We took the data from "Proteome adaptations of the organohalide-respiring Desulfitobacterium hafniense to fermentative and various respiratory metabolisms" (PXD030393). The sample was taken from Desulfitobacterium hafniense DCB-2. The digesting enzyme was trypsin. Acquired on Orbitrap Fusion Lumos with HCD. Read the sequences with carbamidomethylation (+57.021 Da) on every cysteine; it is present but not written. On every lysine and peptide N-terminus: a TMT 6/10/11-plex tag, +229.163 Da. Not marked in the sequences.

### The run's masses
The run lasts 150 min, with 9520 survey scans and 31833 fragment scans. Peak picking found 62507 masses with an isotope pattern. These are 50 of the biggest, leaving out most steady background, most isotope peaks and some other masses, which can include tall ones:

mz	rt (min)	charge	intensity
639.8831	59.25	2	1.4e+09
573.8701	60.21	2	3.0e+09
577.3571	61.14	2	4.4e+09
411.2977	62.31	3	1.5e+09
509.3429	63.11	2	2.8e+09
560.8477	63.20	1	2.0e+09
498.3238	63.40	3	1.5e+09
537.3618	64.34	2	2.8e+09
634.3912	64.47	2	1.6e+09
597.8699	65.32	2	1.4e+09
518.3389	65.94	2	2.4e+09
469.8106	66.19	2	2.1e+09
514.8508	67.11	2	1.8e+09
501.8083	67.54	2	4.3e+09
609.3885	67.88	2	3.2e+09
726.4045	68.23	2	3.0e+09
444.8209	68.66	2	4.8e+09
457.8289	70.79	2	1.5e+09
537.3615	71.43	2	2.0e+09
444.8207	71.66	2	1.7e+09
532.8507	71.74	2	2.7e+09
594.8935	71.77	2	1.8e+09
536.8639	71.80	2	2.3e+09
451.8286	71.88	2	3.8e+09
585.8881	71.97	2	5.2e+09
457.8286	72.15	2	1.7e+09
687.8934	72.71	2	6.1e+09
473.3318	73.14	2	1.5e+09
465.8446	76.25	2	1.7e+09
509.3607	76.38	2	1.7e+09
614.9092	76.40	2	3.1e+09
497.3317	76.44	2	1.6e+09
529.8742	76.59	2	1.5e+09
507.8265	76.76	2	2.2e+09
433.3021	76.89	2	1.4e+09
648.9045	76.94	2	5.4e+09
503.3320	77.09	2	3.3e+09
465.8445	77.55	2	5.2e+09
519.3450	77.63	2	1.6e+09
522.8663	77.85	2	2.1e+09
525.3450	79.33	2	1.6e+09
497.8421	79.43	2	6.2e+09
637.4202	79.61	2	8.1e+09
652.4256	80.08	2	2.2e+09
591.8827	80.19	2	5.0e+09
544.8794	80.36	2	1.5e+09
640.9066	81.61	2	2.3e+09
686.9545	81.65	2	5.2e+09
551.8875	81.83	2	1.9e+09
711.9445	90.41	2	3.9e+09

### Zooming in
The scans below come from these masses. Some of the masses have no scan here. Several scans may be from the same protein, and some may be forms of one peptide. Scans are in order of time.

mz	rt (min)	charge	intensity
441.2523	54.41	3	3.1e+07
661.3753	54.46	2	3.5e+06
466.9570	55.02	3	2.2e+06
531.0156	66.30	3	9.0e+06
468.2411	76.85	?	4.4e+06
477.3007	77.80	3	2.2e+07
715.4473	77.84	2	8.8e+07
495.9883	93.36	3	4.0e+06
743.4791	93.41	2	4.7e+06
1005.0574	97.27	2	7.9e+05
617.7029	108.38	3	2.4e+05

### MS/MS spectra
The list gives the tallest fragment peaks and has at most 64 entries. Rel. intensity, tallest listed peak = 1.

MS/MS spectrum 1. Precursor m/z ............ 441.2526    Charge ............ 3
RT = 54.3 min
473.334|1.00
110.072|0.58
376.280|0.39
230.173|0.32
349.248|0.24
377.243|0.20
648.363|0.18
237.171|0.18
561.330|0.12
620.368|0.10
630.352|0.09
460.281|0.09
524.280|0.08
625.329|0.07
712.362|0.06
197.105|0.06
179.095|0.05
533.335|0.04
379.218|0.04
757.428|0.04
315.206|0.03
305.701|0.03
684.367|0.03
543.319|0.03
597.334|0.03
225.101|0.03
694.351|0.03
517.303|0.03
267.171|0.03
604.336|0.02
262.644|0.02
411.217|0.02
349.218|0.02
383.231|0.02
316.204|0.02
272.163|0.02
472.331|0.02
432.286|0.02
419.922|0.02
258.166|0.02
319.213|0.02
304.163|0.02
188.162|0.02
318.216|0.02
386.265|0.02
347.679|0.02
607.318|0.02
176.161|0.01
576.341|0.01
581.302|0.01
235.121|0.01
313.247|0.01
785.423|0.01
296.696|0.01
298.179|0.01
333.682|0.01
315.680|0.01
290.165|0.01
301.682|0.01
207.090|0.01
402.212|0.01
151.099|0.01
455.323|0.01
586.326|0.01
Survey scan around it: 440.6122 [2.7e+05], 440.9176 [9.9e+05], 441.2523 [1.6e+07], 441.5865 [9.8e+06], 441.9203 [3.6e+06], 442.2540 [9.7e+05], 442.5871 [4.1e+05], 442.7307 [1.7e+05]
Peak assignments: y(1) +K at 376.28, y(2) +P at 473.33, y(2)++ at 237.17, y(3)++ +H at 305.70, y(4)++ +S at 349.22, b(1) +F at 377.24, b(2) +M[+15.9949] at 524.28, b(3) +T at 625.33, b(4) +S at 712.36, y(2)-H2O at 455.32, b(2)-CH4SO at 460.28, b(3)-CH4SO at 561.33, b(3)-H2O at 607.32, b(4)-CH4SO at 648.36, b(4)-H2O at 694.35, b(5)-CH4SO at 785.42, a(1) at 349.25, a(3) at 597.33, a(4) at 684.37, p-CH4SO+++ at 419.92, int SH-CO at 197.11, int SH-H2O at 207.09, int SH at 225.10, int HP at 235.12, imm H at 110.07, whole tag at 230.17
Assignment: FM[+15.9949]TSHPK
Estimated probability: 99%
Other possibilities: n/a
Source protein: tRNA-2-methylthio-N(6)-dimethylallyladenosine synthase (miaB, Q24X58)

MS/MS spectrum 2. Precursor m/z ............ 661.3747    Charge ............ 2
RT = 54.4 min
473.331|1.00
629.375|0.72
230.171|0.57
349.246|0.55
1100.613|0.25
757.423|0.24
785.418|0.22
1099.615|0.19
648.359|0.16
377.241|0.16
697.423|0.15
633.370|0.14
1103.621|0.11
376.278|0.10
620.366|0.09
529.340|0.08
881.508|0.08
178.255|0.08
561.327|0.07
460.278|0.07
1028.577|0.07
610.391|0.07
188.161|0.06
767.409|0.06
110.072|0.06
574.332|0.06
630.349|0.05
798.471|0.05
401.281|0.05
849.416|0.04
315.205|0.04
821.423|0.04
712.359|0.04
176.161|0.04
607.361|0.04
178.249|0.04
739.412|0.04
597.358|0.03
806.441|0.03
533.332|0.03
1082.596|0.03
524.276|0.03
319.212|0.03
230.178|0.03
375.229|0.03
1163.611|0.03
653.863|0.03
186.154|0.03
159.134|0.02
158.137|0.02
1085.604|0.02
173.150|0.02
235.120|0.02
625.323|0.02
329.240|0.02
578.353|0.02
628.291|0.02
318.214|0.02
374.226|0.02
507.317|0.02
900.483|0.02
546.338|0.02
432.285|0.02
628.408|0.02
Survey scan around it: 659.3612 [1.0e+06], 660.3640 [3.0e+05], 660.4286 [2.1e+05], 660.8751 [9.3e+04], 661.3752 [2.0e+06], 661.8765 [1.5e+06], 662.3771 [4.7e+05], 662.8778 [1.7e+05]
The same neutral mass as scan 1, at another charge and at about the same time. Recurring here: scan 1's b(1), b(2), b(3), b(4), y(1) and y(2).
Peak assignments: y(1) +K at 376.28, y(2) +P at 473.33, y(3) +H at 610.39, y(4) +S at 697.42, y(5) +T at 798.47, b(1) +F at 377.24, b(2) +M[+15.9949] at 524.28, b(3) +T at 625.32, b(4) +S at 712.36, b(5) +H at 849.42, y(6)-CH4SO at 881.51, b(2)-CH4SO at 460.28, b(3)-CH4SO at 561.33, b(4)-CH4SO at 648.36, b(5)-CH4SO at 785.42, a(1) at 349.25, a(5) at 821.42, p-CH4SO++ at 629.38, imm H at 110.07, whole tag at 230.17
Assignment: FM[+15.9949]TSHPK
Estimated probability: 99%
Other possibilities: n/a
Source protein: tRNA-2-methylthio-N(6)-dimethylallyladenosine synthase (miaB, Q24X58)

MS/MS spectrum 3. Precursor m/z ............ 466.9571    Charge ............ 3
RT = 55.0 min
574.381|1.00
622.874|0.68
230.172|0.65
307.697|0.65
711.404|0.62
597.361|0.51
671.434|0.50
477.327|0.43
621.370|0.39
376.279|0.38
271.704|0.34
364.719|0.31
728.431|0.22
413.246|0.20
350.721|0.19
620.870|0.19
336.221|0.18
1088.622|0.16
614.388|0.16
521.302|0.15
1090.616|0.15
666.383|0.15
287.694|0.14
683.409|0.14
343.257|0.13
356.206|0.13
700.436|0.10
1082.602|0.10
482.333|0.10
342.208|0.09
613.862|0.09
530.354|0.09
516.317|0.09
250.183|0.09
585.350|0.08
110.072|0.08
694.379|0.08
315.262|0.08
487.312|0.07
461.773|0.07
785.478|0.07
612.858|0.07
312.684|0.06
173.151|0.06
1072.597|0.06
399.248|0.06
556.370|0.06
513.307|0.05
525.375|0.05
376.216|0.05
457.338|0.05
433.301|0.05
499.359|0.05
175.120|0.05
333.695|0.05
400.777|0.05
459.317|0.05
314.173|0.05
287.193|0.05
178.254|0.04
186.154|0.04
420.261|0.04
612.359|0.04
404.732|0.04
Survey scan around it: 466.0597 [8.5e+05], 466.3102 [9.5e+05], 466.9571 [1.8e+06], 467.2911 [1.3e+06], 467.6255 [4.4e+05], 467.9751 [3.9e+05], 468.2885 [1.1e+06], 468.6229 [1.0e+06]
Peak assignments: y(1) +K at 376.28, y(2) +T at 477.33, y(3) +P at 574.38, y(3)++ at 287.69, y(4) +P at 671.43, y(4)++ at 336.22, y(5) +N at 785.48, b(1) +I at 343.26, b(2) +R at 499.36, b(2)++ at 250.18, b(3) +D at 614.39, b(3)++ at 307.70, b(4) +N at 728.43, b(4)++ at 364.72, b(5)++ +P at 413.25, b(6)++ +P at 461.77, y(2)-H2O at 459.32, y(3)-H2O at 556.37, b(2)-NH3 at 482.33, b(3)-NH3 at 597.36, b(4)-NH3 at 711.40, b(4)-NH3++ at 356.21, b(5)-NH3++ at 404.73, a(1) at 315.26, a(4) at 700.44, whole tag at 230.17
Assignment: IRDNPPTK
Estimated probability: 99%
Other possibilities: n/a
Source protein: Glucose-1-phosphate adenylyltransferase, GlgD subunit (Dhaf_3197, B8G1G4)

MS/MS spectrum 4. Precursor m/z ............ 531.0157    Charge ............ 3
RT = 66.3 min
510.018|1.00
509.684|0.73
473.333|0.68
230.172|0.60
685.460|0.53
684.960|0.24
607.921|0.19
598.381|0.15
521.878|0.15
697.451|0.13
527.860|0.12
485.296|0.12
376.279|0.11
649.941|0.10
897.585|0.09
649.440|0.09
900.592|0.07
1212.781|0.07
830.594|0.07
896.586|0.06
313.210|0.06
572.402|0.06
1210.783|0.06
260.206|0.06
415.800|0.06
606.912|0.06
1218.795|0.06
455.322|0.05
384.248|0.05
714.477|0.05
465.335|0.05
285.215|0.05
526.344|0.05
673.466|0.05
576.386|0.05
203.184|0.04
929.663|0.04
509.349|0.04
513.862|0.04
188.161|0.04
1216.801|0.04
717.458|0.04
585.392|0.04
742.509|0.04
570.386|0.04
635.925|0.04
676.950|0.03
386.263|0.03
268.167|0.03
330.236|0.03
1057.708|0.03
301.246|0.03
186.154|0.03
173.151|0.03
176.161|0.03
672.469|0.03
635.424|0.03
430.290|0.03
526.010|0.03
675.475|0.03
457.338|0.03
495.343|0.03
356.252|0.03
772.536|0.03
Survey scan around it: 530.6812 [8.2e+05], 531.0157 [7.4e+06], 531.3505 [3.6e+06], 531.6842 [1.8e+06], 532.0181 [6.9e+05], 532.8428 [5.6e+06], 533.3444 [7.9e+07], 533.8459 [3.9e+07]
Peak assignments: y(1) +K at 376.28, y(2) +P at 473.33, y(3) +V at 572.40, y(4) +K at 929.66, y(4)++ at 465.34, y(2)-H2O at 455.32, y(7)-H2O++ at 606.91, whole tag at 230.17
Assignment: MSITKVPK
Estimated probability: 90%
Other possibilities: n/a
Source protein: tRNA-2-methylthio-N(6)-dimethylallyladenosine synthase (miaB, Q24X58)

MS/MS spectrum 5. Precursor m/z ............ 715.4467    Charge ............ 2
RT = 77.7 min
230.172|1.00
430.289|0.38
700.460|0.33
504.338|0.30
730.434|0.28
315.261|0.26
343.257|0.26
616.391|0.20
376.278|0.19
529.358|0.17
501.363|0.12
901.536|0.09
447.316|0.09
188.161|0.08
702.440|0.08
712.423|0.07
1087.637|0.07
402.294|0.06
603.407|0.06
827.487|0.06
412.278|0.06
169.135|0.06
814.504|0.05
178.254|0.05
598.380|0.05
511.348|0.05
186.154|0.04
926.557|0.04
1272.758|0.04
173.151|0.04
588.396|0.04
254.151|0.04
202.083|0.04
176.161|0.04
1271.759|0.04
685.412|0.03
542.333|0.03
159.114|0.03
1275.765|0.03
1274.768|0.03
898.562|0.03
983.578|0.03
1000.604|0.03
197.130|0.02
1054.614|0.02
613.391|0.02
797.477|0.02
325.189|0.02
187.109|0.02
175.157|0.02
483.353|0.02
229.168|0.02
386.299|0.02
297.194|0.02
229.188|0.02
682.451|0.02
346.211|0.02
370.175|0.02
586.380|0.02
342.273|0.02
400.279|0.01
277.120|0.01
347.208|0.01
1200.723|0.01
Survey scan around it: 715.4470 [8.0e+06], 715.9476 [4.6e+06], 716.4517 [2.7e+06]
Peak assignments: y(1) +K at 376.28, y(2) +A at 447.32, y(3) +G at 504.34, y(4) +V at 603.41, y(5) +P at 700.46, y(6) +N at 814.50, y(7) +S at 901.54, y(8) +V at 1000.60, y(9) +S at 1087.64, b(1) +I at 343.26, b(2) +S at 430.29, b(3) +V at 529.36, b(4) +S at 616.39, b(5) +N at 730.43, b(6) +P at 827.49, b(7) +V at 926.56, b(8) +G at 983.58, b(9) +A at 1054.61, y(4)-NH3 at 586.38, y(6)-NH3 at 797.48, b(2)-H2O at 412.28, b(3)-H2O at 511.35, b(4)-H2O at 598.38, b(5)-H2O at 712.42, a(1) at 315.26, a(2) at 402.29, a(3) at 501.36, a(4) at 588.40, a(5) at 702.44, a(7) at 898.56, int SV-CO at 159.11, int PV-CO at 169.14, int SV at 187.11, int PV at 197.13, int SN at 202.08, int PVG at 254.15, int PVGA at 325.19, whole tag at 230.17
Assignment: ISVSNPVGAK
Estimated probability: 99%
Other possibilities: n/a
Source protein: ABC transporter substrate-binding protein (Dhaf_1947, B8FR72)

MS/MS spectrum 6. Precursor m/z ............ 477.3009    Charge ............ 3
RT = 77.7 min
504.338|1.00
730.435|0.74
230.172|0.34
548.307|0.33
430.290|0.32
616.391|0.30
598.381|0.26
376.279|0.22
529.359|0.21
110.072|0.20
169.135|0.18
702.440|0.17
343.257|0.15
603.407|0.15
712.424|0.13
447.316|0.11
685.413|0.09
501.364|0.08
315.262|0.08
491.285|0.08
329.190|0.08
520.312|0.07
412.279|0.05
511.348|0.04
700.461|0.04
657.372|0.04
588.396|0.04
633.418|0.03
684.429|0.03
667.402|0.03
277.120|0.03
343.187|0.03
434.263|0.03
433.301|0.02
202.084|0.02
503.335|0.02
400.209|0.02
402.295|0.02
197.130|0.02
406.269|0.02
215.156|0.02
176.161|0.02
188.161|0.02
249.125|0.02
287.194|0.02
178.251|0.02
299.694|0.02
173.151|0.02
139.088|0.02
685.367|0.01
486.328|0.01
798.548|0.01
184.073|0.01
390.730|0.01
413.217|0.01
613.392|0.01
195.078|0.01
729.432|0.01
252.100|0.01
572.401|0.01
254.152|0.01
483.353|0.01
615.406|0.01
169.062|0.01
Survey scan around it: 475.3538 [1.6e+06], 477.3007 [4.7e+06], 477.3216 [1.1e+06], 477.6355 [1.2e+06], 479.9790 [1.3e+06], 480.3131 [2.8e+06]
Same neutral mass as scan 5, in a different charge state and at about the same time. The peaks in common include that scan's b(3), b(4), b(5), y(1), y(2), y(3), y(4) and y(5).
Peak assignments: y(1) +K at 376.28, y(2) +A at 447.32, y(3) +G at 504.34, y(4) +V at 603.41, y(5) +P at 700.46, b(1) +I at 343.26, b(2) +S at 430.29, b(3) +V at 529.36, b(4) +S at 616.39, b(5) +N at 730.44, y(3)-H2O at 486.33, b(2)-H2O at 412.28, b(3)-H2O at 511.35, b(4)-H2O at 598.38, b(5)-H2O at 712.42, a(1) at 315.26, a(2) at 402.30, a(3) at 501.36, a(4) at 588.40, a(5) at 702.44, int PV-CO at 169.14, int SN-H2O at 184.07, int PV at 197.13, int SN at 202.08, int PVG at 254.15, whole tag at 230.17
Assignment: ISVSNPVGAK
Estimated probability: 99%
Other possibilities: n/a
Source protein: ABC transporter substrate-binding protein (Dhaf_1947, B8FR72)

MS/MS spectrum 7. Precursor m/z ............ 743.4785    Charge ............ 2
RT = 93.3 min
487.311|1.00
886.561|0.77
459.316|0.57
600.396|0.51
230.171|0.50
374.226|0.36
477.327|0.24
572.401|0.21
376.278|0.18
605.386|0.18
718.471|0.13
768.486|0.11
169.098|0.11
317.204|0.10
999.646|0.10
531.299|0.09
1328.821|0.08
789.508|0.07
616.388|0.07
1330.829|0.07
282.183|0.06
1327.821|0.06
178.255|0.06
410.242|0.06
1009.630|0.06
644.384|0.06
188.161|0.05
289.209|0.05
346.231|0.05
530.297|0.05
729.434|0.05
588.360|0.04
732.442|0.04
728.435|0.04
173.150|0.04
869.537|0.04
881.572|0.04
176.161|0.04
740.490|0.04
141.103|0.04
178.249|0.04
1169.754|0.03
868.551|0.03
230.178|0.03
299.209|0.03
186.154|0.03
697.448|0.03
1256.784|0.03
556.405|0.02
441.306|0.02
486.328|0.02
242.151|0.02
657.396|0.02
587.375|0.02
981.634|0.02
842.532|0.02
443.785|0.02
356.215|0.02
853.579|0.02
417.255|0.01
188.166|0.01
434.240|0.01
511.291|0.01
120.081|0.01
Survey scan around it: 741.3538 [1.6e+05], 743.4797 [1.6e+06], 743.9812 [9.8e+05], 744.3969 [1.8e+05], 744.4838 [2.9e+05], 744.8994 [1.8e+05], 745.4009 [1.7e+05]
Peak assignments: y(1) +K at 376.28, y(2) +T at 477.33, y(3) +Q at 605.39, y(4) +L at 718.47, y(5) +A at 789.51, y(6) +P at 886.56, y(6)++ at 443.79, y(7) +I at 999.65, y(9) +GL at 1169.75, b(1) +S at 317.20, b(2) +G at 374.23, b(3) +L at 487.31, b(4) +I at 600.40, b(5) +P at 697.45, b(6) +A at 768.49, b(7) +L at 881.57, b(8) +Q at 1009.63, y(3)-H2O at 587.38, y(3)-NH3 at 588.36, y(6)-H2O at 868.55, y(6)-NH3 at 869.54, y(7)-H2O at 981.63, b(2)-H2O at 356.22, a(1) at 289.21, a(2) at 346.23, a(3) at 459.32, a(4) at 572.40, a(6) at 740.49, a(7) at 853.58, int PA-CO at 141.10, int PA at 169.10, int LQ at 242.15, int IPA at 282.18, int PALQ at 410.24, int PALQT at 511.29, whole tag at 230.17
Assignment: SGLIPALQTK
Estimated probability: 99%
Other possibilities: n/a
Source protein: Extracellular solute-binding protein family 3 (Dhaf_3796, B8FRQ2)

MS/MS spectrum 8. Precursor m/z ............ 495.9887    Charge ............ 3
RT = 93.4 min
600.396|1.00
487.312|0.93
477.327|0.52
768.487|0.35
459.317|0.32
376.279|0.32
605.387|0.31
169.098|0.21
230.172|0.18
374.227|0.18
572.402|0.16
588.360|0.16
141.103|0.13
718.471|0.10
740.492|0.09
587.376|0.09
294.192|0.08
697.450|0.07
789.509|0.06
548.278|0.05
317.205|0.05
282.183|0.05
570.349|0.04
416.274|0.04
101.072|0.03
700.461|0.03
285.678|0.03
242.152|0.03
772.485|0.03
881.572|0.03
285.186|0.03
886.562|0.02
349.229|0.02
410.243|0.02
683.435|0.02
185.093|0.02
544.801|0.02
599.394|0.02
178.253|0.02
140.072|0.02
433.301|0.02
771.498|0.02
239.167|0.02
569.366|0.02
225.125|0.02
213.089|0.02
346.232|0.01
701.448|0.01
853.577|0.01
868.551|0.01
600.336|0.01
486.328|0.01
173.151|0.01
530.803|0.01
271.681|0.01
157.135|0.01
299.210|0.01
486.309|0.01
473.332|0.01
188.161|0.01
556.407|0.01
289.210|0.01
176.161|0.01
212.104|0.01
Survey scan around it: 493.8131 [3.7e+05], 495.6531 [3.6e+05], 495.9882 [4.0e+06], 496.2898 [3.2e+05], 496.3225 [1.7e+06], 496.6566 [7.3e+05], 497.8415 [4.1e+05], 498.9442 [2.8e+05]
Same neutral mass as scan 7, at another charge and at about the same time. The peaks in common include scan 7's b(6), b(7), y(1), y(2), y(3), y(4), y(5) and y(6).
Peak assignments: y(1) +K at 376.28, y(2) +T at 477.33, y(2)++ at 239.17, y(3) +Q at 605.39, y(4) +L at 718.47, y(5) +A at 789.51, y(6) +P at 886.56, b(1) +S at 317.21, b(2) +G at 374.23, b(3) +L at 487.31, b(4) +I at 600.40, b(5) +P at 697.45, b(6) +A at 768.49, b(7) +L at 881.57, y(3)-H2O at 587.38, y(3)-NH3 at 588.36, y(3)-H2O++ at 294.19, y(4)-H2O at 700.46, y(4)-NH3 at 701.45, y(5)-H2O at 771.50, y(5)-NH3 at 772.49, y(6)-H2O at 868.55, a(1) at 289.21, a(2) at 346.23, a(3) at 459.32, a(4) at 572.40, a(6) at 740.49, a(7) at 853.58, int PA-CO at 141.10, int PA at 169.10, int LQ at 242.15, int IPA at 282.18, int PALQ at 410.24, imm Q at 101.07, whole tag at 230.17
Assignment: SGLIPALQTK
Estimated probability: 99%
Other possibilities: n/a
Source protein: Extracellular solute-binding protein family 3 (Dhaf_3796, B8FRQ2)

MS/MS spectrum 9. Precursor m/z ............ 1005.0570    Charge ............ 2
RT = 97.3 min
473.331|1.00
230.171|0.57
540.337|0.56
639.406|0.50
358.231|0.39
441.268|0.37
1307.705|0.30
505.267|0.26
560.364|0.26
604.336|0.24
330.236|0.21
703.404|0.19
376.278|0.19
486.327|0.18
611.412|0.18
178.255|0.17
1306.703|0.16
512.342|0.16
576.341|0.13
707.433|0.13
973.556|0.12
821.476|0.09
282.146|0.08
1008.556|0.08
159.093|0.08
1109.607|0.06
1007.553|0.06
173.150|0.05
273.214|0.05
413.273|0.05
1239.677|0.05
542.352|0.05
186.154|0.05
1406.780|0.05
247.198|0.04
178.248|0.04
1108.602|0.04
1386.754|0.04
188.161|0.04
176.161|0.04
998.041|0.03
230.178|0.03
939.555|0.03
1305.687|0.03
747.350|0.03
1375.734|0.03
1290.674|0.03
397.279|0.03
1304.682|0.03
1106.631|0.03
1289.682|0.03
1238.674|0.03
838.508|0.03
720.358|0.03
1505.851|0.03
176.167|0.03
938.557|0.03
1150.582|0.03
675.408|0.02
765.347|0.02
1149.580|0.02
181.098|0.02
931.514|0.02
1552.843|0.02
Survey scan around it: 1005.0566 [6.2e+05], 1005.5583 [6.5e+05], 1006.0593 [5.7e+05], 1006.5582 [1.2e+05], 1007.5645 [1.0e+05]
Peak assignments: none made
Assignment: no reliable match

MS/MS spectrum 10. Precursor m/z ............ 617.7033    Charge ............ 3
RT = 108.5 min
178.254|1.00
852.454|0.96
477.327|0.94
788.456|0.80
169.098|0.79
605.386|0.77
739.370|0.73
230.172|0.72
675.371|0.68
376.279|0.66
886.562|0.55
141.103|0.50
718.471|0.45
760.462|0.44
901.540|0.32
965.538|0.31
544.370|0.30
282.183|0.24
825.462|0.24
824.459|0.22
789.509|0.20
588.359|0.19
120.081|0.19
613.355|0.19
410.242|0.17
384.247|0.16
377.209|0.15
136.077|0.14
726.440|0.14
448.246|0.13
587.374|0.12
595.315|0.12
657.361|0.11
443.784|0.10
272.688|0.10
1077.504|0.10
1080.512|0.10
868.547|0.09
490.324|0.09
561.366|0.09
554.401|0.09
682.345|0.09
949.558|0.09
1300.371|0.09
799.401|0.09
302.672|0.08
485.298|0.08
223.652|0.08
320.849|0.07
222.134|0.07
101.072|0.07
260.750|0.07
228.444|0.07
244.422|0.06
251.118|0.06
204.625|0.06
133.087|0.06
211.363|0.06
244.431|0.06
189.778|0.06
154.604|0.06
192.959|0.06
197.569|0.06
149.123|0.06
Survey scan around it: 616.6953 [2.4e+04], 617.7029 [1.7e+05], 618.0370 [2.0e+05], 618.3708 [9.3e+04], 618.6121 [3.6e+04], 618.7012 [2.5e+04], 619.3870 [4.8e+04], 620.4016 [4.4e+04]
Against scan 8, this peptide measures about 365.14 Da heavier. Shared peaks include that scan's y(1), y(2), y(3), y(4), y(5) and y(6). Moved by the same mass: that scan's b(1) to 682.35 (b(4) here), b(2) to 739.37 (b(5) here), b(3) to 852.45 (b(6) here), b(4) to 965.54 (b(7) here).
Peak assignments: y(1) +K at 376.28, y(2) +T at 477.33, y(3) +Q at 605.39, y(4) +L at 718.47, y(5) +A at 789.51, y(6) +P at 886.56, y(6)++ at 443.78, b(1) +M[+15.9949] at 377.21, b(2) +A at 448.25, b(3) +F at 595.32, b(4) +S at 682.35, b(5) +G at 739.37, b(6) +L at 852.45, b(7) +I at 965.54, y(3)-H2O at 587.37, y(3)-NH3 at 588.36, y(6)-H2O at 868.55, b(2)-CH4SO at 384.25, b(5)-CH4SO at 675.37, b(6)-CH4SO at 788.46, b(7)-CH4SO at 901.54, a(6) at 824.46, int PA-CO at 141.10, int PA at 169.10, int IPA at 282.18, int PALQ at 410.24, imm Q at 101.07, imm F at 120.08, whole tag at 230.17, a(6) isotope at 825.46
Assignment: M[+15.9949]AFSGLIPALQTK
Estimated probability: 99%
Other possibilities: n/a
Source protein: Extracellular solute-binding protein family 3 (Dhaf_3796, B8FRQ2)

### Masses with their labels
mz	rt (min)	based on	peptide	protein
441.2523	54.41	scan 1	FM[+15.9949]TSHPK	miaB
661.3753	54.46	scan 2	FM[+15.9949]TSHPK	miaB
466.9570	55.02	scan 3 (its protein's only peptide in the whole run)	IRDNPPTK	Glucose-1-phosphate adenylyltransferase, GlgD subunit (B8G1G4) (rests on one peptide)
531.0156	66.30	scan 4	MSITKVPK	miaB
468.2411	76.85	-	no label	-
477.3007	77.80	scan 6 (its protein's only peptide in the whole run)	ISVSNPVGAK	ABC transporter substrate-binding protein (B8FR72) (rests on one peptide)
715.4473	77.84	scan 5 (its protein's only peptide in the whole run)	ISVSNPVGAK	ABC transporter substrate-binding protein (B8FR72) (rests on one peptide)
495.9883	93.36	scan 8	SGLIPALQTK	Extracellular solute-binding protein family 3 (B8FRQ2)
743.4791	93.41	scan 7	SGLIPALQTK	Extracellular solute-binding protein family 3 (B8FRQ2)
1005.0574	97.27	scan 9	no label	-
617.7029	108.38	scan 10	M[+15.9949]AFSGLIPALQTK	Extracellular solute-binding protein family 3 (B8FRQ2)

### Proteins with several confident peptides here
- Scans 1, 2 and 4: 2 peptides of tRNA-2-methylthio-N(6)-dimethylallyladenosine synthase (miaB, Q24X58). These scans cover residues 1-8 and 239-245 of its 447 residues.
- Scans 7, 8 and 10: 2 peptides of Extracellular solute-binding protein family 3 (Dhaf_3796, B8FRQ2). These scans cover residues 89-101 of its 281 residues.